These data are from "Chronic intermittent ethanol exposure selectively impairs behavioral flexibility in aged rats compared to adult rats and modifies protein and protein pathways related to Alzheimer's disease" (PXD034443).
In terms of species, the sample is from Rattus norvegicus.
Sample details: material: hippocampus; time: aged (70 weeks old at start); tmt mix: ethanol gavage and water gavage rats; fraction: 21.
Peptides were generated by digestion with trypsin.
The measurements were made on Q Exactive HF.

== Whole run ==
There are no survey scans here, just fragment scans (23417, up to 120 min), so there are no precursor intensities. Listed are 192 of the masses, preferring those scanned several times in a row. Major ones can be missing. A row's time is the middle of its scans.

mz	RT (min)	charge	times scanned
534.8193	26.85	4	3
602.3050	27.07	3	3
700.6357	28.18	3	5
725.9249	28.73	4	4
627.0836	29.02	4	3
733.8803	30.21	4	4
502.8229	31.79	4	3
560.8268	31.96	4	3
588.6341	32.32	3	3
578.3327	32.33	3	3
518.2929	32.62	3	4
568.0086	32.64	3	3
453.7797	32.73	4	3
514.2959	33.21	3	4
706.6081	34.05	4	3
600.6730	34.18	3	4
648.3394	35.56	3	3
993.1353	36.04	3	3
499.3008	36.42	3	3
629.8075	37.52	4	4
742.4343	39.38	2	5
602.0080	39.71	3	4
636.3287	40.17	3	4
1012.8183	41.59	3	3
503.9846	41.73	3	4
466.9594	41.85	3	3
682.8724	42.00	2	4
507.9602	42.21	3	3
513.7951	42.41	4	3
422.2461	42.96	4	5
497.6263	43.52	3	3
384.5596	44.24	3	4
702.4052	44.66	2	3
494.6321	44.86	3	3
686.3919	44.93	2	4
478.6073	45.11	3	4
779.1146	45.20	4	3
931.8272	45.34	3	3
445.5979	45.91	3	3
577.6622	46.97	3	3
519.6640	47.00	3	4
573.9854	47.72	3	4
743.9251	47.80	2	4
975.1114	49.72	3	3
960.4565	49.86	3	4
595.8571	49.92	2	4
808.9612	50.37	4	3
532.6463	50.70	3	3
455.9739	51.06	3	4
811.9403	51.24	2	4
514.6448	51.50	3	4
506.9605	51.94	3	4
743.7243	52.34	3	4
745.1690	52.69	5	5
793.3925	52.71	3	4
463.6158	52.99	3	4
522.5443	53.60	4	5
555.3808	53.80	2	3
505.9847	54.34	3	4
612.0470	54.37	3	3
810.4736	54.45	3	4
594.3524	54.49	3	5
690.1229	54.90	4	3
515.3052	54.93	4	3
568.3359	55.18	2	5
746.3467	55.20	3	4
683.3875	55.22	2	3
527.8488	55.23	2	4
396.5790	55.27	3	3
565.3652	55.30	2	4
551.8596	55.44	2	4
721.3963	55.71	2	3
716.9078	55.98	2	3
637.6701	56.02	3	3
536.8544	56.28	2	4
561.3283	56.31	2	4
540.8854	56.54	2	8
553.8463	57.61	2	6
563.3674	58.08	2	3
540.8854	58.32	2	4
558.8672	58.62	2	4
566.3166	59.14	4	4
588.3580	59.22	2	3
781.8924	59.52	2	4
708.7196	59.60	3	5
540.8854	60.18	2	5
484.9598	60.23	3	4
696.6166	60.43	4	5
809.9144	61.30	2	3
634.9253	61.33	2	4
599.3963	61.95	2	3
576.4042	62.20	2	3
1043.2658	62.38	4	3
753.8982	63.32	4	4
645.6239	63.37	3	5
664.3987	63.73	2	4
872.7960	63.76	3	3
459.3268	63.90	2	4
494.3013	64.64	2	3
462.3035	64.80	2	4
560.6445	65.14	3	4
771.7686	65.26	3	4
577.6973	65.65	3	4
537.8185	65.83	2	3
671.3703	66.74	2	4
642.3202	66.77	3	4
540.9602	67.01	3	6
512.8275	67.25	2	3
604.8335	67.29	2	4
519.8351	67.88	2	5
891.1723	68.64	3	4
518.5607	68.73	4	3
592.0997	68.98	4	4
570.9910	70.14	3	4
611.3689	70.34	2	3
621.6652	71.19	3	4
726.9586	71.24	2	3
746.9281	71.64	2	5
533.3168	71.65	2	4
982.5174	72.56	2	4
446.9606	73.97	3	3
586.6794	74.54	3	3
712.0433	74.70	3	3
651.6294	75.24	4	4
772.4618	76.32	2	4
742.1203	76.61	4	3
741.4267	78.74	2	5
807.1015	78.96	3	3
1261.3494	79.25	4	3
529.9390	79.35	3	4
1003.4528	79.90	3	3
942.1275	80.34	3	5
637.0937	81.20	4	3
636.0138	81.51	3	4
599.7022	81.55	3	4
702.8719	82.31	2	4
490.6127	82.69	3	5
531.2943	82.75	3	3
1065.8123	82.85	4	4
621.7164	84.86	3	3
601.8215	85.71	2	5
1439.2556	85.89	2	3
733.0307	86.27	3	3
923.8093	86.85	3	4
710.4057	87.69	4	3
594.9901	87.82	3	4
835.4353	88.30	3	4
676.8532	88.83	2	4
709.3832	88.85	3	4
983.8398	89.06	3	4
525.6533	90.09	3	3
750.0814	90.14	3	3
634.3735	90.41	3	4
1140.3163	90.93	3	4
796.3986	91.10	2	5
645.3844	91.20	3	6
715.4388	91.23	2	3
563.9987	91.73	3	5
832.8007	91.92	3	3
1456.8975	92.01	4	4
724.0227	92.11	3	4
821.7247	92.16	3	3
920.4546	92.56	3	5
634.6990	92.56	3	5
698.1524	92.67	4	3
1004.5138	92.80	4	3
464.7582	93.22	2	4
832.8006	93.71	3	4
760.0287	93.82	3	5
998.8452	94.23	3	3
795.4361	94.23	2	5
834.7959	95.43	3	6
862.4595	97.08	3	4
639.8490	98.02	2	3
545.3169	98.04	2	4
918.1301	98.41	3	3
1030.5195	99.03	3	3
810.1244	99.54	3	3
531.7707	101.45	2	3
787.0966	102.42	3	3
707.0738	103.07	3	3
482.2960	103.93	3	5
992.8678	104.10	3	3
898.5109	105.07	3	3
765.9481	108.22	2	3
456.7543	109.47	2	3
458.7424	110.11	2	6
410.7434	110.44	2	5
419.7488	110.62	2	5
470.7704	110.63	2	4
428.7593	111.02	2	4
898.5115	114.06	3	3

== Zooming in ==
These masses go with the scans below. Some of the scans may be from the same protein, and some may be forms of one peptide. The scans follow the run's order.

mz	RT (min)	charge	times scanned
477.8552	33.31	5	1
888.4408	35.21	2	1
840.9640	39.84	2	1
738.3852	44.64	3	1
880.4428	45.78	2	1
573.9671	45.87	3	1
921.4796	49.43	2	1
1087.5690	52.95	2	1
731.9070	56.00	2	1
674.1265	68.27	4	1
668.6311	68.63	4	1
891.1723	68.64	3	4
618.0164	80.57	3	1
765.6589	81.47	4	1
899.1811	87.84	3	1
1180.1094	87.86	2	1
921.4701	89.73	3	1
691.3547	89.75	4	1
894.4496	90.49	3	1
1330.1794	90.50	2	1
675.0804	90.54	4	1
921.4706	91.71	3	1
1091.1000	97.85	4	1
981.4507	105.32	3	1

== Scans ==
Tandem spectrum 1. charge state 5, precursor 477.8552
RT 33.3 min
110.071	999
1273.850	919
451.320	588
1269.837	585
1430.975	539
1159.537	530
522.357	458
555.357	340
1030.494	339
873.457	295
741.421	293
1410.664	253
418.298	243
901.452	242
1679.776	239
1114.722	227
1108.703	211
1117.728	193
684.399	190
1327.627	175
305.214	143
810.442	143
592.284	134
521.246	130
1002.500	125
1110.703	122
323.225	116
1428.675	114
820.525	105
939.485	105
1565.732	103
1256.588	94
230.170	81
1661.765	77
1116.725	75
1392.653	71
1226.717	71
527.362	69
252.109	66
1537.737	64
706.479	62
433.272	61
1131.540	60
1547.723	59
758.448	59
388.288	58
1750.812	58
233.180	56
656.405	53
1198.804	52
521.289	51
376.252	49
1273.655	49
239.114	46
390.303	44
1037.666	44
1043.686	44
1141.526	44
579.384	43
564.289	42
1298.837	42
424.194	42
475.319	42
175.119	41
Annotation: 451.320: y1+ +K[TMTpro], 522.357: y2+ +A, 706.479: y4+ +AL, 820.525: y5+ +N, 1226.717: y9+, 418.298: b1+ +[TMTpro]-I, 555.357: b2+ +H, 684.399: b3+ +E, 741.421: b4+ +G, 901.452: b5+ +C[Carbamidomethyl], 1030.494: b6+ +E, 1159.537: b7+ +E, 1256.588: b8+ +P, 1327.627: b9+ +A, 1428.675: b10+ +T, 1565.732: b11+ +H, 1679.776: b12+ +N, 1750.812: b13+ +A, 1141.526: b7-H2O+, 1410.664: b10-H2O+, 1547.723: b11-H2O+, 1661.765: b12-H2O+, 390.303: a1+, 527.362: a2+, 656.405: a3+, 873.457: a5+, 1002.500: a6+, 1131.540: a7+, 1537.737: a11+, 239.114: internal-TH, 252.109: internal-HN, 424.194: internal-ATHN, 521.246: internal-PATHN, 592.284: internal-PATHNA, 110.071: immonium H, 305.214: tag ion
Best candidate: [TMTpro]-IHEGC[Carbamidomethyl]EEPATHNALAK[TMTpro]
Confidence: confident
Protein: Clathrin heavy chain 1 (Cltc, P11442)

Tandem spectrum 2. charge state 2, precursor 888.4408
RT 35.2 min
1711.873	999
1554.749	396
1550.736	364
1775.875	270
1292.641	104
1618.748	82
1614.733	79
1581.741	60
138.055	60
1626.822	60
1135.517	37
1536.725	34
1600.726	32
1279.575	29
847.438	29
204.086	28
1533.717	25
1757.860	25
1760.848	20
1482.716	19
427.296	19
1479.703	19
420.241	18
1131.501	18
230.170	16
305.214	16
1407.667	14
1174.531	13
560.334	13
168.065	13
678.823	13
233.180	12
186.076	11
Annotation: no ion series assigned
Best candidate: none found

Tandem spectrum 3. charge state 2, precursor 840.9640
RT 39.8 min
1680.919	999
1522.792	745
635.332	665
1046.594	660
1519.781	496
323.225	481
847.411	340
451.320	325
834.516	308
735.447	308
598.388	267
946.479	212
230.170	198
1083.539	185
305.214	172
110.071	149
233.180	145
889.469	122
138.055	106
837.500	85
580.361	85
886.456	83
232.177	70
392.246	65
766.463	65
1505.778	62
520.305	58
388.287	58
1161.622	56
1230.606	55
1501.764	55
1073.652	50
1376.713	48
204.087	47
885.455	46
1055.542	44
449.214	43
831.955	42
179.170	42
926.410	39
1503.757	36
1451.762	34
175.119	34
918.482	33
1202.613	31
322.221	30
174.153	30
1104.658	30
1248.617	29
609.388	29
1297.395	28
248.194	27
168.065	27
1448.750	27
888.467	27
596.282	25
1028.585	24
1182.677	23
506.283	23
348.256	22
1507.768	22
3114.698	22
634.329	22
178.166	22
Annotation: 451.320: y1+ +K[TMTpro], 598.388: y2+ +F, 735.447: y3+ +H, 834.516: y4+ +V, 1046.594: y6+ +PD, 1161.622: y7+ +D, 392.246: b1+ +[TMTpro]-S, 520.305: b2+ +Q, 635.332: b3+ +D, 847.411: b5+ +PD, 946.479: b6+ +V, 1083.539: b7+ +H, 1230.606: b8+ +F, 1028.585: y6-H2O+, 918.482: a6+, 1055.542: a7+, 1202.613: a8+, 831.955: p-H2O++, 1680.919: p+, 449.214: internal-PDVH, 596.282: internal-PDVHF, 110.071: immonium H, 305.214: tag ion
Best candidate: [TMTpro]-SQDPDVHFK[TMTpro]
Confidence: confident
Protein: Clathrin heavy chain 1 (Cltc, P11442)

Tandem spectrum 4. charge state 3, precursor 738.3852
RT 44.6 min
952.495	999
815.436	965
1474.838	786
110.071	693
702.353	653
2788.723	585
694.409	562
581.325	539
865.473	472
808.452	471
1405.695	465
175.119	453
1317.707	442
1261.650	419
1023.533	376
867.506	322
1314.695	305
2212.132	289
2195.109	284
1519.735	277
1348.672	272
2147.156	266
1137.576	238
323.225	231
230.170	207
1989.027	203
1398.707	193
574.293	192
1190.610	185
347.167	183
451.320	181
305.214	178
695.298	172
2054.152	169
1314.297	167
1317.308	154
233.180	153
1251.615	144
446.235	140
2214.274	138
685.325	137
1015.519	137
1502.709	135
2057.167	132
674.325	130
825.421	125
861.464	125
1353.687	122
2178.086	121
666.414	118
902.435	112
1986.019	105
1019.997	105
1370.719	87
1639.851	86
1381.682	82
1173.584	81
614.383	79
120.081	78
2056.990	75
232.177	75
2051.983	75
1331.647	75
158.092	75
Annotation: 175.119: y1+ +R, 347.167: y3+ +GD, 446.235: y4+ +V, 574.293: y5+ +Q, 702.353: y6+ +Q, 815.436: y7+ +I, 952.495: y8+ +H, 1023.533: y9+ +A, 1137.576: y10+ +N, 1251.615: y11+ +N, 1348.672: y12+ +P, 1405.695: y13+ +G, 1519.735: y14+ +N, 581.325: b2+ +[TMTpro]-EF, 694.409: b3+ +I, 808.452: b4+ +N, 865.473: b5+ +G, 1190.610: b8+ +PNN, 1261.650: b9+ +A, 1398.707: b10+ +H, 1639.851: b12+ +IQ, 158.092: y1-NH3+, 685.325: y6-NH3+, 1331.647: y12-NH3+, 1502.709: y14-NH3+, 1173.584: b8-NH3+, 1381.682: b10-NH3+, 666.414: a3+, 1370.719: a10+, 110.071: immonium H, 120.081: immonium F, 305.214: tag ion
Best candidate: [TMTpro]-EFINGPNNAHIQQVGDR
Confidence: confident
Protein: Clathrin heavy chain 1 (Cltc, P11442)

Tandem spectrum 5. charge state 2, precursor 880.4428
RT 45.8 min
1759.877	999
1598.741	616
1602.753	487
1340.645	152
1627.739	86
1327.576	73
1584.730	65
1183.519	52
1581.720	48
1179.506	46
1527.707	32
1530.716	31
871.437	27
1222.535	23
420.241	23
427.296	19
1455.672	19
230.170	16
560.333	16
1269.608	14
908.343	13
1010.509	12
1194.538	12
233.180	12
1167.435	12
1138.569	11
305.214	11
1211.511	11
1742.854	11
Annotation: 1010.509: y6+, 1138.569: y7+ +Q, 1269.608: y8+ +M, 1340.645: y9+ +A, 420.241: b1+ +[TMTpro]-D, 1222.535: b8+, 1194.538: a8+, 871.437: p-H2O++, 1759.877: p+, 305.214: tag ion
Best candidate: [TMTpro]-DAMQYASESK[TMTpro] with a sodium ion in place of a proton (+21.982 Da); the site is not settled
Confidence: tentative
Protein: Clathrin heavy chain 1 (Cltc, P11442), if the peptide is right

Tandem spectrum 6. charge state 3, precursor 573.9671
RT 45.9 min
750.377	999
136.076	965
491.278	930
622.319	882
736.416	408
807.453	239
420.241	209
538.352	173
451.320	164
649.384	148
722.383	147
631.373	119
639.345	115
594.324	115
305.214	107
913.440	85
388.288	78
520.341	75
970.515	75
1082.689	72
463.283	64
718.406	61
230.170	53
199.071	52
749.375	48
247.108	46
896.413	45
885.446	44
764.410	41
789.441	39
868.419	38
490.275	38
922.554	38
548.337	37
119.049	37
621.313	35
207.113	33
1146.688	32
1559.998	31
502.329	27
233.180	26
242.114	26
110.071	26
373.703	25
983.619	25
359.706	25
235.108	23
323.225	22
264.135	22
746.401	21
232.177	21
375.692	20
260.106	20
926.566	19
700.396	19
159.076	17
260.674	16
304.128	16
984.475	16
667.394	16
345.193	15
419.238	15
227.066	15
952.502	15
Annotation: 451.320: y1+ +K[TMTpro], 520.341: y2+ +S[Dehydrated], 260.674: y2++, 649.384: y3+ +E, 736.416: y4+ +S, 807.453: y5+ +A, 970.515: y6+ +Y, 420.241: b1+ +[TMTpro]-D, 491.278: b2+ +A, 622.319: b3+ +M, 750.377: b4+ +Q, 913.440: b5+ +Y, 984.475: b6+ +A, 502.329: y2-H2O+, 631.373: y3-H2O+, 718.406: y4-H2O+, 359.706: y4-H2O++, 789.441: y5-H2O+, 952.502: y6-H2O+, 896.413: b5-NH3+, 463.283: a2+, 594.324: a3+, 722.383: a4+, 885.446: a5+, 159.076: internal-AS, 199.071: internal-ES[Dehydrated], 207.113: internal-YA-CO, 235.108: internal-YA, 260.106: internal-MQ, 136.076: immonium Y, 305.214: tag ion
Best candidate: [TMTpro]-DAMQYASES[Dehydrated]K[TMTpro]
Confidence: tentative
Other contenders: [TMTpro]-DAMQYASE[Dehydrated]SK[TMTpro] (doubtful); [TMTpro]-DAMQYAS[Dehydrated]ESK[TMTpro] (doubtful)
Positional isomers that this scan does not fully resolve.
Protein: Clathrin heavy chain 1 (Cltc, P11442)

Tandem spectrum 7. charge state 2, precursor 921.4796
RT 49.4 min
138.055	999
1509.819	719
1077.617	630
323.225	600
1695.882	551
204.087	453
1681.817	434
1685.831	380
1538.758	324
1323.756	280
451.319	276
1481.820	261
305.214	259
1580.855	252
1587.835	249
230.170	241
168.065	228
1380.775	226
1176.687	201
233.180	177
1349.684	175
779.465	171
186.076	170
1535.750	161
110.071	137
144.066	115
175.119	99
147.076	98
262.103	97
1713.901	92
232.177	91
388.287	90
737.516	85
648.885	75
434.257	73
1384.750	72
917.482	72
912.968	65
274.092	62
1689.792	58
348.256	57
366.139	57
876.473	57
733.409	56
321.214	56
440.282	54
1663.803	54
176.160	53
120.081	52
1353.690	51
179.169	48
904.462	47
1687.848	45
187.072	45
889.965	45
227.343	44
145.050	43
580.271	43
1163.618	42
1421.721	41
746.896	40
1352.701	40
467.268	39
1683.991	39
Annotation: 147.076: y1+ +Q, 262.103: y2+ +D, 737.516: b1+ +[TMTpro]-K[TMTpro], 1077.617: b4+ +QN[Ammonia-loss]D, 1176.687: b5+ +V, 1323.756: b6+ +F, 1380.775: b7+ +G, 1509.819: b8+ +E, 1580.855: b9+ +A, 1695.882: b10+ +D, 746.896: b8-NH3++, 1481.820: a8+, 912.968: p-NH3++, 120.081: immonium F, 305.214: tag ion
Best candidate: [TMTpro]-K[TMTpro]QN[Ammonia-loss]DVFGEADQ
Confidence: tentative
Other contenders: [TMTpro]-K[TMTpro]Q[Ammonia-loss]NDVFGEADQ (doubtful)
Positional isomers that this scan does not fully resolve.
Protein: Rab GDP dissociation inhibitor alpha (Gdi1, P50398), if the peptide is right

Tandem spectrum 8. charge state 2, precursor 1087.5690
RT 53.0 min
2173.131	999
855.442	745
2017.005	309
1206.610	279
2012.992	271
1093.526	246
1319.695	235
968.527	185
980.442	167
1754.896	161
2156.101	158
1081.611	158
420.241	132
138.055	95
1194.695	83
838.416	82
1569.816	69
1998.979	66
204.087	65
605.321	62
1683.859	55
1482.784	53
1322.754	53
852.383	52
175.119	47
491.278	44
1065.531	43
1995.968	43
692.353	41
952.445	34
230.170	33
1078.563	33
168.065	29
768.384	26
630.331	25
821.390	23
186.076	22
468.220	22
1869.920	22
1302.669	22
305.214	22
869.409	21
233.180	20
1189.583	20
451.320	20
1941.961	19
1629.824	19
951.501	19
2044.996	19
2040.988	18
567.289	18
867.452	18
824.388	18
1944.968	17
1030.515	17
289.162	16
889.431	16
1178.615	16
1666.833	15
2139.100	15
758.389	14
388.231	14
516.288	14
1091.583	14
Annotation: 175.119: y1+ +R, 289.162: y2+ +N, 388.231: y3+ +V, 516.288: y4+ +Q, 630.331: y5+ +N, 758.389: y6+ +Q, 855.442: y7+ +P, 968.527: y8+ +I, 1081.611: y9+ +I, 1194.695: y10+ +I, 1322.754: y11+ +Q, 1482.784: y12+ +C[Carbamidomethyl], 1569.816: y13+ +S, 1683.859: y14+ +N, 1754.896: y15+ +A, 420.241: b1+ +[TMTpro]-D, 491.278: b2+ +A, 605.321: b3+ +N, 692.353: b4+ +S, 852.383: b5+ +C[Carbamidomethyl], 980.442: b6+ +Q, 1093.526: b7+ +I, 1206.610: b8+ +I, 1319.695: b9+ +I, 838.416: y7-NH3+, 951.501: y8-NH3+, 1666.833: y14-NH3+, 1189.583: b8-NH3+, 1302.669: b9-NH3+, 824.388: a5+, 952.445: a6+, 1065.531: a7+, 1178.615: a8+, 1078.563: p-H2O++, 468.220: internal-PQNQ, 567.289: internal-PQNQV, 305.214: tag ion
Best candidate: [TMTpro]-DANSC[Carbamidomethyl]QIIIPQNQVNR
Confidence: confident
Protein: Rab GDP dissociation inhibitor alpha (Gdi1, P50398) (or a close relative)

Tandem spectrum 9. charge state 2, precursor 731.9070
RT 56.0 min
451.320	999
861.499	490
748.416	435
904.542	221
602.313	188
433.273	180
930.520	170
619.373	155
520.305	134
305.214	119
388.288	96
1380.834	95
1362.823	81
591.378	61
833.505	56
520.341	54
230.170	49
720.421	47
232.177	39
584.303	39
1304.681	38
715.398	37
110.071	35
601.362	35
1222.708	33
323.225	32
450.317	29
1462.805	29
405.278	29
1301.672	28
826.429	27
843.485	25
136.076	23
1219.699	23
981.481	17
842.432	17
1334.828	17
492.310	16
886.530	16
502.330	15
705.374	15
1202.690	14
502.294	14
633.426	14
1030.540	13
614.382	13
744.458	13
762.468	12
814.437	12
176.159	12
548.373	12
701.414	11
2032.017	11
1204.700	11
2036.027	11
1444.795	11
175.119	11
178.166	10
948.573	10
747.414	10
Annotation: 451.320: y1+ +K[TMTpro], 602.313: y2+ +C[Trioxidation], 715.398: y3+ +L, 1030.540: y6+ +SVE, 433.273: b1+ +[TMTpro]-Q, 520.305: b2+ +S, 619.373: b3+ +V, 748.416: b4+ +E, 861.499: b5+ +L, 584.303: y2-H2O+, 826.429: y4-H2O+, 502.294: b2-H2O+, 601.362: b3-H2O+, 843.485: b5-H2O+, 405.278: a1+, 492.310: a2+, 591.378: a3+, 720.421: a4+, 833.505: a5+, 1462.805: p+, 305.214: tag ion
Best candidate: [TMTpro]-QSVELC[Trioxidation]K[TMTpro]
Confidence: fairly confident
Protein: Clathrin heavy chain 1 (Cltc, P11442)

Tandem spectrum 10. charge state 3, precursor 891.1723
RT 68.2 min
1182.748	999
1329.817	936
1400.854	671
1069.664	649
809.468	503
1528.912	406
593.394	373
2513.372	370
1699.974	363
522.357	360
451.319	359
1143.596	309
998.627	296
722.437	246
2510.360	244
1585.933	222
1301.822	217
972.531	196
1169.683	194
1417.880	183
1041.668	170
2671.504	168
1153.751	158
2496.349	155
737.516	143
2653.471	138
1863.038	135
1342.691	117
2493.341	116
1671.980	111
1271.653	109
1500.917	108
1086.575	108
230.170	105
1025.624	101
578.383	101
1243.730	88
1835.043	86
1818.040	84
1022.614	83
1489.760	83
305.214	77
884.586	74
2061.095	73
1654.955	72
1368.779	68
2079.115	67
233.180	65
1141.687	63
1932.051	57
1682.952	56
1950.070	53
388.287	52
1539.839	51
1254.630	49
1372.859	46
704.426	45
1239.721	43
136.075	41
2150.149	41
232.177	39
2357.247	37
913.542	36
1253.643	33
Annotation: 451.319: y1+ +K[TMTpro], 522.357: y2+ +A, 593.394: y3+ +A, 722.437: y4+ +E, 809.468: y5+ +S, 972.531: y6+ +Y, 1086.575: y7+ +N, 1143.596: y8+ +G, 1271.653: y9+ +Q, 1342.691: y10+ +A, 1489.760: y11+ +F, 737.516: b1+ +[TMTpro]-K[TMTpro], 884.586: b2+ +F, 998.627: b3+ +N, 1069.664: b4+ +A, 1182.748: b5+ +L, 1329.817: b6+ +F, 1400.854: b7+ +A, 1528.912: b8+ +Q, 1585.933: b9+ +G, 1699.974: b10+ +N, 1863.038: b11+ +Y, 1950.070: b12+ +S, 2079.115: b13+ +E, 2150.149: b14+ +A, 704.426: y4-H2O+, 1253.643: y9-H2O+, 1254.630: y9-NH3+, 1682.952: b10-NH3+, 1932.051: b12-H2O+, 2061.095: b13-H2O+, 1041.668: a4+, 1301.822: a6+, 1372.859: a7+, 1500.917: a8+, 1671.980: a10+, 1835.043: a11+, 2671.504: p+, 136.075: immonium Y, 305.214: tag ion
Best candidate: [TMTpro]-K[TMTpro]FNALFAQGNYSEAAK[TMTpro]
Confidence: confident
Protein: Clathrin heavy chain 1 (Cltc, P11442)

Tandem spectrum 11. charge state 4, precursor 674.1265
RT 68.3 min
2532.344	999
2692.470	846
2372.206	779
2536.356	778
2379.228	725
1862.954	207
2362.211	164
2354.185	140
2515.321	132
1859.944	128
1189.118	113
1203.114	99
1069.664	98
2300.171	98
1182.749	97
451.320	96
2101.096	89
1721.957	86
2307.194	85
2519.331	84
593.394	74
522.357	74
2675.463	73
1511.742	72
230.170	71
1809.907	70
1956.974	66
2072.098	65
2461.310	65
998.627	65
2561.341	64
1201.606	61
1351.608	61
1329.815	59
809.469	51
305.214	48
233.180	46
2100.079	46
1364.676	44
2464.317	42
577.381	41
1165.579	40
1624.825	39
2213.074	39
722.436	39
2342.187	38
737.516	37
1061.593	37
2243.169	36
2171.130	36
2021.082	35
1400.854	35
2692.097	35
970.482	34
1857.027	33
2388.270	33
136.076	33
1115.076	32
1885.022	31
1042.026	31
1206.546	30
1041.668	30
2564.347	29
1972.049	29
Annotation: no ion series assigned
Best candidate: no confident match

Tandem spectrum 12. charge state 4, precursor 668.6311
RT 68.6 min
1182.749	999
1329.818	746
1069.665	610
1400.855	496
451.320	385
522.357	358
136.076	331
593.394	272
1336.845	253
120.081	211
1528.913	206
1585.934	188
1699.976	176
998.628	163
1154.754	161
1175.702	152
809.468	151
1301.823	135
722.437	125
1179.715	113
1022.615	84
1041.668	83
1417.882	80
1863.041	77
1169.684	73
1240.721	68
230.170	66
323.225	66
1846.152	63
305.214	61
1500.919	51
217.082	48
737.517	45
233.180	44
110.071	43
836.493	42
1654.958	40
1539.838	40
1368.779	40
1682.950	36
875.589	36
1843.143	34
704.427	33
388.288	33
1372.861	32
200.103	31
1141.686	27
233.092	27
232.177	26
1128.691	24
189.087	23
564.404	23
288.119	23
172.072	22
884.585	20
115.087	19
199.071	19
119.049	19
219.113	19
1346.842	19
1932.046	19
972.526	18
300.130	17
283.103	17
Same neutral mass as scan 10, at another charge and at about the same time. Shared peaks include scan 10's b10+, b11+, y1+, y2+, y3+, y4+, y5+ and y6+.
Annotation: 451.320: y1+ +K[TMTpro], 522.357: y2+ +A, 593.394: y3+ +A, 722.437: y4+ +E, 809.468: y5+ +S, 972.526: y6+ +Y, 737.517: b1+ +[TMTpro]-K[TMTpro], 884.585: b2+ +F, 998.628: b3+ +N, 1069.665: b4+ +A, 1182.749: b5+ +L, 1329.818: b6+ +F, 1400.855: b7+ +A, 1528.913: b8+ +Q, 1585.934: b9+ +G, 1699.976: b10+ +N, 1863.041: b11+ +Y, 704.427: y4-H2O+, 1682.950: b10-NH3+, 1932.046: b12-H2O+, 1041.668: a4+, 1154.754: a5+, 1301.823: a6+, 1372.861: a7+, 1500.919: a8+, 172.072: internal-GN, 189.087: internal-SE-CO, 199.071: internal-SE-H2O, 200.103: internal-AQ, 217.082: internal-SE, 219.113: internal-FA, 288.119: internal-SEA, 300.130: internal-QGN, 120.081: immonium F, 136.076: immonium Y, 305.214: tag ion
Best candidate: [TMTpro]-K[TMTpro]FNALFAQGNYSEAAK[TMTpro]
Confidence: confident
Protein: Clathrin heavy chain 1 (Cltc, P11442)

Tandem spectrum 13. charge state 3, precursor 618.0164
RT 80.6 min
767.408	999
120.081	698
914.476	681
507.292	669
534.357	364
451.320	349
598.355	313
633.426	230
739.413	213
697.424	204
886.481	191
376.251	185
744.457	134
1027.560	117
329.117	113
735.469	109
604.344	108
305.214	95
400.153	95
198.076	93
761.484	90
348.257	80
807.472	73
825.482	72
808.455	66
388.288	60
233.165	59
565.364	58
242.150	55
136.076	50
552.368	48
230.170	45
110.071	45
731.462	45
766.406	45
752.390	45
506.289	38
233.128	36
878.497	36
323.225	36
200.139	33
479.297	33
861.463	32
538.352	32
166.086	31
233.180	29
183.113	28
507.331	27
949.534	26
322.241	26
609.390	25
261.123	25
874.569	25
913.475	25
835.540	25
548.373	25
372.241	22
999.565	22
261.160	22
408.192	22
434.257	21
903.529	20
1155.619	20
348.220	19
Annotation: 451.320: y1+ +K[TMTpro], 598.355: y2+ +M[Oxidation], 697.424: y3+ +V, 825.482: y4+ +Q, 376.251: b1+ +[TMTpro]-A, 507.292: b2+ +M, 604.344: b3+ +P, 767.408: b4+ +Y, 914.476: b5+ +F, 1027.560: b6+ +I, 1155.619: b7+ +Q, 534.357: y2-CH4SO+, 633.426: y3-CH4SO+, 761.484: y4-CH4SO+, 807.472: y4-H2O+, 808.455: y4-NH3+, 874.569: y5-CH4SO+, 348.257: a1+, 479.297: a2+, 739.413: a4+, 886.481: a5+, 999.565: a6+, 233.128: internal-PY-CO, 233.165: internal-FI-CO, 242.150: internal-IQ, 261.123: internal-PY, 261.160: internal-FI, 408.192: internal-PYF, 120.081: immonium F, 136.076: immonium Y, 305.214: tag ion
Best candidate: [TMTpro]-AMPYFIQVM[Oxidation]K[TMTpro]
Confidence: confident
Protein: Clathrin heavy chain 1 (Cltc, P11442)

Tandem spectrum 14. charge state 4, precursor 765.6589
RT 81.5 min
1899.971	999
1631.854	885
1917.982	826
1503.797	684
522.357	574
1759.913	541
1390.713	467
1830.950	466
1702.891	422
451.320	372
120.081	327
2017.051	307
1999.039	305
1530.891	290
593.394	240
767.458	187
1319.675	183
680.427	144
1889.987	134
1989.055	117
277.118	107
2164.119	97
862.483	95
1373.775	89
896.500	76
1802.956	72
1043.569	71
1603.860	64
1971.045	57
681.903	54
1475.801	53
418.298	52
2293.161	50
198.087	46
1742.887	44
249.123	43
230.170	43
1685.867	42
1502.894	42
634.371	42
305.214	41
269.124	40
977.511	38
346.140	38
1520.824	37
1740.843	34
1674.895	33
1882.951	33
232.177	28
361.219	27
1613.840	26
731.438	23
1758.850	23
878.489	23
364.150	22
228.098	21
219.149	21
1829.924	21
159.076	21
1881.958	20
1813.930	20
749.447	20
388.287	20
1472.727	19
Annotation: 451.320: y1+ +K[TMTpro], 522.357: y2+ +A, 593.394: y3+ +A, 680.427: y4+ +S, 767.458: y5+ +S, 896.500: y6+ +E, 1043.569: y7+ +F, 418.298: b1+ +[TMTpro]-L, 634.371: b3+ +SE, 862.483: b5+ +LD, 977.511: b6+ +D, 1319.675: b9+ +RAD, 1390.713: b10+ +A, 1503.797: b11+ +L, 1631.854: b12+ +Q, 1702.891: b13+ +A, 1759.913: b14+ +G, 1830.950: b15+ +A, 1917.982: b16+ +S, 2017.051: b17+ +V, 2164.119: b18+ +F, 2293.161: b19+ +E, 749.447: y5-H2O+, 878.489: y6-H2O+, 1613.840: b12-H2O+, 1685.867: b13-NH3+, 1742.887: b14-NH3+, 1813.930: b15-NH3+, 1899.971: b16-H2O+, 1999.039: b17-H2O+, 1475.801: a11+, 1603.860: a12+, 1674.895: a13+, 1802.956: a15+, 1889.987: a16+, 1989.055: a17+, 159.076: internal-AS, 249.123: internal-FE-CO, 277.118: internal-FE, 346.140: internal-FES-H2O, 364.150: internal-FES, 120.081: immonium F, 305.214: tag ion
Best candidate: [TMTpro]-LSELDDRADALQAGASVFESSAAK[TMTpro]
Confidence: confident
Protein: Vesicle-associated membrane protein 1 (Vamp1, Q63666)

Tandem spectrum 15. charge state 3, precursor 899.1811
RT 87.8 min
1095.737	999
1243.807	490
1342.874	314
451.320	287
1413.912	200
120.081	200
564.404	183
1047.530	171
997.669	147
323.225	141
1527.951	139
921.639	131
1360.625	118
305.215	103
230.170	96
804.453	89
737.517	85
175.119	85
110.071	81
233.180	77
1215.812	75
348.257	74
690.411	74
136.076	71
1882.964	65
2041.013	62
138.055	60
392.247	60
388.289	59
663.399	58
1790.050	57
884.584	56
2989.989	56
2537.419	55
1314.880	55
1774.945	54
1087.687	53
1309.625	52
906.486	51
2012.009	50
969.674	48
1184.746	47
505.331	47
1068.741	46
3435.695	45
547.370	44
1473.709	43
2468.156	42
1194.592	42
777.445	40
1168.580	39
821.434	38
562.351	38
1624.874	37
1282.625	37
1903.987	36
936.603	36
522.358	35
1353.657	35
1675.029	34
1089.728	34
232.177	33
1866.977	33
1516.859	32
Annotation: 451.320: y1+ +K[TMTpro], 663.399: y3+ +DP, 777.445: y4+ +N, 906.486: y5+ +E, 1168.580: y7+ +FD, 1282.625: y8+ +N, 1353.657: y9+ +A, 737.517: b1+ +[TMTpro]-K[TMTpro], 884.584: b2+ +F, 997.669: b3+ +L, 1243.807: b5+ +VF, 1342.874: b6+ +V, 1413.912: b7+ +A, 1527.951: b8+ +N, 1675.029: b9+ +F, 1790.050: b10+ +D, 969.674: a3+, 1215.812: a5+, 1314.880: a6+, 120.081: immonium F, 305.215: tag ion
Best candidate: [TMTpro]-K[TMTpro]FLVFVANFDENDPK[TMTpro]
Confidence: confident
Protein: Rab GDP dissociation inhibitor alpha (Gdi1, P50398)

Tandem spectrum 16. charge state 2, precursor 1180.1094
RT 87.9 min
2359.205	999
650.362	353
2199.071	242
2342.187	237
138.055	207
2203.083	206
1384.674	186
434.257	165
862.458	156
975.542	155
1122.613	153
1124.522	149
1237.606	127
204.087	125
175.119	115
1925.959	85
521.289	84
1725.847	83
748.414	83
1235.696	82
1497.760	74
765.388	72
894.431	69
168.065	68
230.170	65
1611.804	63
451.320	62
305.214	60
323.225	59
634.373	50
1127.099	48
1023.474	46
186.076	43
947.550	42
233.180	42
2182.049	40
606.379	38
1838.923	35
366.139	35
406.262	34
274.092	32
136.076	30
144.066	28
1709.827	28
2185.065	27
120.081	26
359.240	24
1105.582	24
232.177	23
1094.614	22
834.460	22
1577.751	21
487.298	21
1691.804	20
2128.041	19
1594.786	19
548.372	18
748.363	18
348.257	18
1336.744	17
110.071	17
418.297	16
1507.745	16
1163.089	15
Annotation: 175.119: y1+ +R, 359.240: y3+ +AL, 487.298: y4+ +Q, 650.362: y5+ +Y, 765.388: y6+ +D, 894.431: y7+ +E, 1023.474: y8+ +E, 1124.522: y9+ +T, 1237.606: y10+ +I, 1384.674: y11+ +F, 1497.760: y12+ +L, 1611.804: y13+ +N, 1725.847: y14+ +N, 1838.923: y15+ +L, 1925.959: y16+ +S, 434.257: b1+ +[TMTpro]-E, 521.289: b2+ +S, 634.373: b3+ +L, 748.414: b4+ +N, 862.458: b5+ +N, 975.542: b6+ +L, 1122.613: b7+ +F, 1235.696: b8+ +I, 1336.744: b9+ +T, 748.363: y6-NH3+, 1594.786: y13-NH3+, 1105.582: b7-NH3+, 406.262: a1+, 606.379: a3+, 834.460: a5+, 947.550: a6+, 1094.614: a7+, 2359.205: p+, 120.081: immonium F, 136.076: immonium Y, 305.214: tag ion
Best candidate: [TMTpro]-ESLNNLFITEEDYQALR
Confidence: confident
Protein: Clathrin heavy chain 1 (Cltc, P11442)

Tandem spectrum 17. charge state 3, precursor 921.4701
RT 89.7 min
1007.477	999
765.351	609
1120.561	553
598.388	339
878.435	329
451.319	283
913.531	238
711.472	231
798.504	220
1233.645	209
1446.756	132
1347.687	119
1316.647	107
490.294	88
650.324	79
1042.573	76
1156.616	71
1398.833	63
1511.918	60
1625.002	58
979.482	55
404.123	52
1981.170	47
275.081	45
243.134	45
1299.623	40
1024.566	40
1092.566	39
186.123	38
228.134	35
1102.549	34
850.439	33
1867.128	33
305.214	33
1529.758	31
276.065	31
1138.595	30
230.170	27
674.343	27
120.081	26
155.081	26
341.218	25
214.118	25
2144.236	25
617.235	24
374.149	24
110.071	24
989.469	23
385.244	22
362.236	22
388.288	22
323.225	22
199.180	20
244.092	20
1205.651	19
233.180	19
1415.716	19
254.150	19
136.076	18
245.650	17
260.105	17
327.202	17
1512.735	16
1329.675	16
Annotation: 451.319: y1+ +K[TMTpro], 598.388: y2+ +F, 711.472: y3+ +L, 798.504: y4+ +S, 913.531: y5+ +N[Deamidated], 1042.573: y6+ +E, 1156.616: y7+ +N, 1316.647: y8+ +C[Carbamidomethyl], 1415.716: y9+ +V, 1529.758: y10+ +N, 362.236: b1+ +[TMTpro]-G, 490.294: b2+ +Q, 650.324: b3+ +C[Carbamidomethyl], 765.351: b4+ +D, 878.435: b5+ +L, 1007.477: b6+ +E, 1120.561: b7+ +L, 1233.645: b8+ +I, 1347.687: b9+ +N, 1446.756: b10+ +V, 1024.566: y6-H2O+, 1138.595: y7-H2O+, 1299.623: y8-NH3+, 1512.735: y10-NH3+, 989.469: b6-H2O+, 1102.549: b7-H2O+, 1329.675: b9-H2O+, 850.439: a5+, 979.482: a6+, 1092.566: a7+, 1205.651: a8+, 186.123: internal-NV-CO, 214.118: internal-NV, 228.134: internal-IN, 243.134: internal-LE, 244.092: internal-NE, 260.105: internal-VC[Carbamidomethyl], 275.081: internal-C[Carbamidomethyl]N, 276.065: internal-C[Carbamidomethyl]D, 327.202: internal-INV, 341.218: internal-LIN, 374.149: internal-NVC[Carbamidomethyl], 404.123: internal-QC[Carbamidomethyl]D, 120.081: immonium F, 305.214: tag ion
Best candidate: [TMTpro]-GQC[Carbamidomethyl]DLELINVC[Carbamidomethyl]NEN[Deamidated]SLFK[TMTpro]
Confidence: confident
Protein: Clathrin heavy chain 1 (Cltc, P11442)

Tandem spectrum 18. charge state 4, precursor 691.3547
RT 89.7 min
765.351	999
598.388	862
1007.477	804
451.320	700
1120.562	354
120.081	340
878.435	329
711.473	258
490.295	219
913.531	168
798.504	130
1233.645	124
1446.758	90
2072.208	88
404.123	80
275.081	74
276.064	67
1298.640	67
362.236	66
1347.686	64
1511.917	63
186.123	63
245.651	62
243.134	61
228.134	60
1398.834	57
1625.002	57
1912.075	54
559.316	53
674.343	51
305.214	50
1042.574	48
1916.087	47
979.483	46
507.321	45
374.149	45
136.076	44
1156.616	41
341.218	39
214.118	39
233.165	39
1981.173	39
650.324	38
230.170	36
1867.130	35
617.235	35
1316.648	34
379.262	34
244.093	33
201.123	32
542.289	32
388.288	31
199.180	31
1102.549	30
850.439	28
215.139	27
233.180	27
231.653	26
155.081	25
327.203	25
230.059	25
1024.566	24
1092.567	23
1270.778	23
The same neutral mass as scan 17, in a different charge state and at about the same time. The peaks in common include that scan's y1+, y2+, y3+, y4+, y5+, y6+, y7+ and y8+.
Annotation: 451.320: y1+ +K[TMTpro], 598.388: y2+ +F, 711.473: y3+ +L, 798.504: y4+ +S, 913.531: y5+ +N[Deamidated], 1042.574: y6+ +E, 1156.616: y7+ +N, 1316.648: y8+ +C[Carbamidomethyl], 362.236: b1+ +[TMTpro]-G, 490.295: b2+ +Q, 650.324: b3+ +C[Carbamidomethyl], 765.351: b4+ +D, 878.435: b5+ +L, 1007.477: b6+ +E, 1120.562: b7+ +L, 1233.645: b8+ +I, 1347.686: b9+ +N, 1446.758: b10+ +V, 1024.566: y6-H2O+, 1298.640: y8-H2O+, 1102.549: b7-H2O+, 850.439: a5+, 979.483: a6+, 1092.567: a7+, 186.123: internal-NV-CO, 201.123: internal-SL, 214.118: internal-NV, 215.139: internal-LE-CO, 228.134: internal-IN, 243.134: internal-LE, 244.093: internal-NE, 275.081: internal-C[Carbamidomethyl]N, 276.064: internal-C[Carbamidomethyl]D, 327.203: internal-INV, 341.218: internal-LIN, 374.149: internal-NVC[Carbamidomethyl], 404.123: internal-QC[Carbamidomethyl]D, 120.081: immonium F, 305.214: tag ion
Best candidate: [TMTpro]-GQC[Carbamidomethyl]DLELINVC[Carbamidomethyl]NEN[Deamidated]SLFK[TMTpro]
Confidence: confident
Protein: Clathrin heavy chain 1 (Cltc, P11442)

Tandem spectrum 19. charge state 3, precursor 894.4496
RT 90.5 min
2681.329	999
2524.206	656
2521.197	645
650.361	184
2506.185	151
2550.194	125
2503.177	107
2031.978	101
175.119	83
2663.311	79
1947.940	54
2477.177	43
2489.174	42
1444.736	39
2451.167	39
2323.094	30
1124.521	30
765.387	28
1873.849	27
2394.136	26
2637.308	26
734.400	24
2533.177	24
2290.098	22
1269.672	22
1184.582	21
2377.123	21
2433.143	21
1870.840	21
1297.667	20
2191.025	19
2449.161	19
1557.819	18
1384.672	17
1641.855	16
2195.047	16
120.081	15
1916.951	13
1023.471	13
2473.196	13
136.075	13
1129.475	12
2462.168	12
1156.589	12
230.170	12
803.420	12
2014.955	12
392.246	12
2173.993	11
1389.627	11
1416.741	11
Annotation: no ion series assigned
Best candidate: not identified

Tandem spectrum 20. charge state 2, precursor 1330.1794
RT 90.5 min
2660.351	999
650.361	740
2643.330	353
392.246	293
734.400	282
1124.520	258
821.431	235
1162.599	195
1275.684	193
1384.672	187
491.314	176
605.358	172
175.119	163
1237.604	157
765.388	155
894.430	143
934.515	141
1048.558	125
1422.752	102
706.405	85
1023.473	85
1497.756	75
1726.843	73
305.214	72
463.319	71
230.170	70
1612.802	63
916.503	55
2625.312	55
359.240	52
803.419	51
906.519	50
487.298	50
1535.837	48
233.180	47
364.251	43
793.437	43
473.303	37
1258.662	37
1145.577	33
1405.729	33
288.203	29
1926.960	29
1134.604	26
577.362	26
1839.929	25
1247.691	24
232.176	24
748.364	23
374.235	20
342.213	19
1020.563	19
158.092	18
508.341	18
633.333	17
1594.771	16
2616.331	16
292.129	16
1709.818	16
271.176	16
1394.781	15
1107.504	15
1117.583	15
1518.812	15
Relative to scan 16, the neutral mass is about 300.14 Da heavier. Recurring here: that scan's y5+, y6+, y7+, y8+, y9+, y10+, y11+ and y12+. Moved by the same mass: that scan's b1+ to 734.400 (b4+ here), b2+ to 821.431 (b5+ here), b3+ to 934.515 (b6+ here), b4+ to 1048.558 (b7+ here), b5+ to 1162.599 (b8+ here).
Annotation: 175.119: y1+ +R, 288.203: y2+ +L, 359.240: y3+ +A, 487.298: y4+ +Q, 650.361: y5+ +Y, 765.388: y6+ +D, 894.430: y7+ +E, 1023.473: y8+ +E, 1124.520: y9+ +T, 1237.604: y10+ +I, 1384.672: y11+ +F, 1497.756: y12+ +L, 392.246: b1+ +[TMTpro]-S, 491.314: b2+ +V, 605.358: b3+ +N, 734.400: b4+ +E, 821.431: b5+ +S, 934.515: b6+ +L, 1048.558: b7+ +N, 1162.599: b8+ +N, 1275.684: b9+ +L, 1422.752: b10+ +F, 1535.837: b11+ +I, 158.092: y1-NH3+, 271.176: y2-NH3+, 342.213: y3-NH3+, 633.333: y5-NH3+, 748.364: y6-NH3+, 1594.771: y13-NH3+, 473.303: b2-H2O+, 803.419: b5-H2O+, 916.503: b6-H2O+, 1145.577: b8-NH3+, 1258.662: b9-NH3+, 1405.729: b10-NH3+, 1518.812: b11-NH3+, 364.251: a1+, 463.319: a2+, 577.362: a3+, 706.405: a4+, 793.437: a5+, 906.519: a6+, 1020.563: a7+, 1134.604: a8+, 1247.691: a9+, 292.129: internal-YQ, 305.214: tag ion
Best candidate: [TMTpro]-SVNESLNNLFITEEDYQALR
Confidence: confident
Protein: Clathrin heavy chain 1 (Cltc, P11442)

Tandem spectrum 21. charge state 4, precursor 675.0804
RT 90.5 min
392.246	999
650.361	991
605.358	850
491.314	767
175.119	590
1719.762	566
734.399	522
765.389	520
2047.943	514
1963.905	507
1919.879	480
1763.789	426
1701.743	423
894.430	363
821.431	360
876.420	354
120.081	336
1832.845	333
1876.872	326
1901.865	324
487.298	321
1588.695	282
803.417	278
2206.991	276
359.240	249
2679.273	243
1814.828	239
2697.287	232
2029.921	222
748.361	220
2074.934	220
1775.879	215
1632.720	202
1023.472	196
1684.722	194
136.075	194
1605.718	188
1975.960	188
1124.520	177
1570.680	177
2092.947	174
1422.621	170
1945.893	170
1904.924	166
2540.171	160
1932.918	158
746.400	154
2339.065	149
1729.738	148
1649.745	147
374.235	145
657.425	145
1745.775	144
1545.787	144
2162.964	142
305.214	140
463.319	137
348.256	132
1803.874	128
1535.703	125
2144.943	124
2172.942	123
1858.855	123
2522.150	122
Annotation: no ion series assigned
Best candidate: none found

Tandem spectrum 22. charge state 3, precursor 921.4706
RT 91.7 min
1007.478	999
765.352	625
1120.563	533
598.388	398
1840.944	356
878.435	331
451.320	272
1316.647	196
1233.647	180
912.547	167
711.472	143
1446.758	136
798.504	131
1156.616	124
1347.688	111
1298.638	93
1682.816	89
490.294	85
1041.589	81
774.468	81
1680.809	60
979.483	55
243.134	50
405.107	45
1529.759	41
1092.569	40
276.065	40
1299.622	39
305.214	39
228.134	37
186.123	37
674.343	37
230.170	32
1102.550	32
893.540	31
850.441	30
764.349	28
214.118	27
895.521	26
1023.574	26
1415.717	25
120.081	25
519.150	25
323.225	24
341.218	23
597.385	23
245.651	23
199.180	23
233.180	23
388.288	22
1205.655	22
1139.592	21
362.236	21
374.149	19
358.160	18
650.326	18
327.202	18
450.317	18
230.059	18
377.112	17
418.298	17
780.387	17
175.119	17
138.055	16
The same neutral mass as scan 18, at another charge, but 2 min later. A modification may sit on another residue here, which would move the fragments between the two sites. Recurring here: that scan's b9+, b10+, y1+, y2+, y3+, y4+, y7+ and y8+.
Annotation: 451.320: y1+ +K[TMTpro], 598.388: y2+ +F, 711.472: y3+ +L, 798.504: y4+ +S, 912.547: y5+ +N, 1041.589: y6+ +E, 1156.616: y7+ +N[Deamidated], 1316.647: y8+ +C[Carbamidomethyl], 1415.717: y9+ +V, 1529.759: y10+ +N, 362.236: b1+ +[TMTpro]-G, 490.294: b2+ +Q, 650.326: b3+ +C[Carbamidomethyl], 765.352: b4+ +D, 878.435: b5+ +L, 1007.478: b6+ +E, 1120.563: b7+ +L, 1233.647: b8+ +I, 1347.688: b9+ +N, 1446.758: b10+ +V, 895.521: y5-NH3+, 1023.574: y6-H2O+, 1139.592: y7-NH3+, 1298.638: y8-H2O+, 1299.622: y8-NH3+, 1102.550: b7-H2O+, 850.441: a5+, 979.483: a6+, 1092.569: a7+, 1205.655: a8+, 186.123: internal-NV-CO, 214.118: internal-NV, 228.134: internal-IN, 243.134: internal-LE, 276.065: internal-C[Carbamidomethyl]D, 327.202: internal-INV, 341.218: internal-LIN, 358.160: internal-DLE, 374.149: internal-NVC[Carbamidomethyl], 405.107: internal-C[Carbamidomethyl]N[Deamidated]E, 519.150: internal-C[Carbamidomethyl]N[Deamidated]EN, 120.081: immonium F, 305.214: tag ion
Best candidate: [TMTpro]-GQC[Carbamidomethyl]DLELINVC[Carbamidomethyl]N[Deamidated]ENSLFK[TMTpro]
Confidence: confident
Protein: Clathrin heavy chain 1 (Cltc, P11442)

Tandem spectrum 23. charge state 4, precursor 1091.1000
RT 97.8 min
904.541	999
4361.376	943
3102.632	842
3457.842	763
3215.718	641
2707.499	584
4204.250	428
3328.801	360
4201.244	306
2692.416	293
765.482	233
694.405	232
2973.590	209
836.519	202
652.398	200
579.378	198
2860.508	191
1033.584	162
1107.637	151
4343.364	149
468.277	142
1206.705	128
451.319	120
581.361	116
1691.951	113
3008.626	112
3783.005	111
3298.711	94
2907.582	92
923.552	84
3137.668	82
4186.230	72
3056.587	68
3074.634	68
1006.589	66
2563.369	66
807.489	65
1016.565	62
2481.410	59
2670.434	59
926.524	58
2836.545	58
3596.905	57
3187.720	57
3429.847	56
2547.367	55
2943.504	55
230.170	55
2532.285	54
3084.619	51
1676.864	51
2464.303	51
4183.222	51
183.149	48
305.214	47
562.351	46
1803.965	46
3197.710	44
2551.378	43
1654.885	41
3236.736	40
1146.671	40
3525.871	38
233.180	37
Annotation: no ion series assigned
Best candidate: unassigned

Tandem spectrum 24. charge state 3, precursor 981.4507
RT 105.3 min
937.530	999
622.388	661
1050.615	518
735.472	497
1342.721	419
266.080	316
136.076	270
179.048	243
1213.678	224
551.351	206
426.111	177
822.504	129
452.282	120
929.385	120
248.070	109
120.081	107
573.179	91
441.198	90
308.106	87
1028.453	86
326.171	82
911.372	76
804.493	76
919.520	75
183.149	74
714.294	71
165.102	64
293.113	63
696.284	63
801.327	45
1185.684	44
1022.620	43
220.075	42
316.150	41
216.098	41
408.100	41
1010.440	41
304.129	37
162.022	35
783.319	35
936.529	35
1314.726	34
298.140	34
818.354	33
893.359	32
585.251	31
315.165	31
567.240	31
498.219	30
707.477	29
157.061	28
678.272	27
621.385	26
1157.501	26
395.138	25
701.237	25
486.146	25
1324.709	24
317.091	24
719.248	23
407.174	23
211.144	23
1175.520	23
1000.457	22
Annotation: 179.048: y1+ +C[Carbamidomethyl], 266.080: y2+ +S, 426.111: y3+ +C[Carbamidomethyl], 573.179: y4+ +F, 452.282: b1+ +[TMTpro]-F, 551.351: b2+ +V, 622.388: b3+ +A, 735.472: b4+ +I, 822.504: b5+ +S, 937.530: b6+ +D, 1050.615: b7+ +L, 1213.678: b8+ +Y, 1342.721: b9+ +E, 248.070: y2-H2O+, 408.100: y3-H2O+, 804.493: b5-H2O+, 919.520: b6-H2O+, 1324.709: b9-H2O+, 707.477: a4+, 1022.620: a7+, 1185.684: a8+, 1314.726: a9+, 183.149: internal-PI-CO, 211.144: internal-PI, 216.098: internal-SQ, 293.113: internal-YE, 298.140: internal-ISD-H2O, 308.106: internal-FC[Carbamidomethyl], 315.165: internal-SQV, 316.150: internal-ISD, 326.171: internal-PID, 395.138: internal-FC[Carbamidomethyl]S, 407.174: internal-VFC[Carbamidomethyl], 441.198: internal-PIDD, 498.219: internal-PIDDG, 585.251: internal-PIDDGS, 120.081: immonium F, 136.076: immonium Y
Best candidate: [TMTpro]-FVAISDLYEPIDDGSESQVFC[Carbamidomethyl]SC[Carbamidomethyl]
Confidence: confident
Protein: Rab GDP dissociation inhibitor alpha (Gdi1, P50398)

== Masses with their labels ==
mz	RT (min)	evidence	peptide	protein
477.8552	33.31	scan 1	[TMTpro]-IHEGC[Carbamidomethyl]EEPATHNALAK[TMTpro]	Cltc
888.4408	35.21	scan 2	unassigned	-
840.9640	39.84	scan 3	[TMTpro]-SQDPDVHFK[TMTpro]	Cltc
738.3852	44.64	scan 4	[TMTpro]-EFINGPNNAHIQQVGDR	Cltc
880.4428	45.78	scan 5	[TMTpro]-DAMQYASESK[TMTpro] plus a sodium ion in place of a proton (+21.982 Da), site not determined (only a guess)	Cltc, if the peptide is right
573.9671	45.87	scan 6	[TMTpro]-DAMQYASES[Dehydrated]K[TMTpro] (site uncertain)	Cltc
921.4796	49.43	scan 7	[TMTpro]-K[TMTpro]QN[Ammonia-loss]DVFGEADQ (uncertain)	Gdi1, if the peptide is right
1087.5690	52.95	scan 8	[TMTpro]-DANSC[Carbamidomethyl]QIIIPQNQVNR	Gdi1 (or a close relative)
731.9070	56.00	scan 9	[TMTpro]-QSVELC[Trioxidation]K[TMTpro]	Cltc
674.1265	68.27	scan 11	unassigned	-
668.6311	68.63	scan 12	[TMTpro]-K[TMTpro]FNALFAQGNYSEAAK[TMTpro]	Cltc
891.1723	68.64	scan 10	[TMTpro]-K[TMTpro]FNALFAQGNYSEAAK[TMTpro]	Cltc
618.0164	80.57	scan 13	[TMTpro]-AMPYFIQVM[Oxidation]K[TMTpro]	Cltc
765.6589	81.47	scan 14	[TMTpro]-LSELDDRADALQAGASVFESSAAK[TMTpro]	Vamp1
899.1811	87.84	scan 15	[TMTpro]-K[TMTpro]FLVFVANFDENDPK[TMTpro]	Gdi1
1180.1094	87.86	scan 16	[TMTpro]-ESLNNLFITEEDYQALR	Cltc
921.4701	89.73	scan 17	[TMTpro]-GQC[Carbamidomethyl]DLELINVC[Carbamidomethyl]NEN[Deamidated]SLFK[TMTpro]	Cltc
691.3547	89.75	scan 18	[TMTpro]-GQC[Carbamidomethyl]DLELINVC[Carbamidomethyl]NEN[Deamidated]SLFK[TMTpro]	Cltc
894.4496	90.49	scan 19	unassigned	-
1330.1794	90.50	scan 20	[TMTpro]-SVNESLNNLFITEEDYQALR	Cltc
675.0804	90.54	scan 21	unassigned	-
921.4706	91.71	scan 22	[TMTpro]-GQC[Carbamidomethyl]DLELINVC[Carbamidomethyl]N[Deamidated]ENSLFK[TMTpro]	Cltc
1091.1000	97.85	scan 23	unassigned	-
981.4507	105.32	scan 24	[TMTpro]-FVAISDLYEPIDDGSESQVFC[Carbamidomethyl]SC[Carbamidomethyl]	Gdi1

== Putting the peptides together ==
- Scans 1, 3, 4, 6, 9, 10, 12, 13, 16, 17, 18, 20 and 22: 10 peptides of Clathrin heavy chain 1 (Cltc, P11442). These scans cover residues 367-382, 722-730, 866-881, 924-941, 1188-1204, 1462-1481, 1523-1529, 1536-1545 and 1595-1604 of its 1675 residues. Scan 5 may belong here too.
- Scans 8, 15 and 24: 3 peptides of Rab GDP dissociation inhibitor alpha (Gdi1, P50398). These scans cover residues 142-156, 313-328 and 380-402 of its 447 residues. 1 of the peptides could also come from a close relative. Scan 7 may belong here too.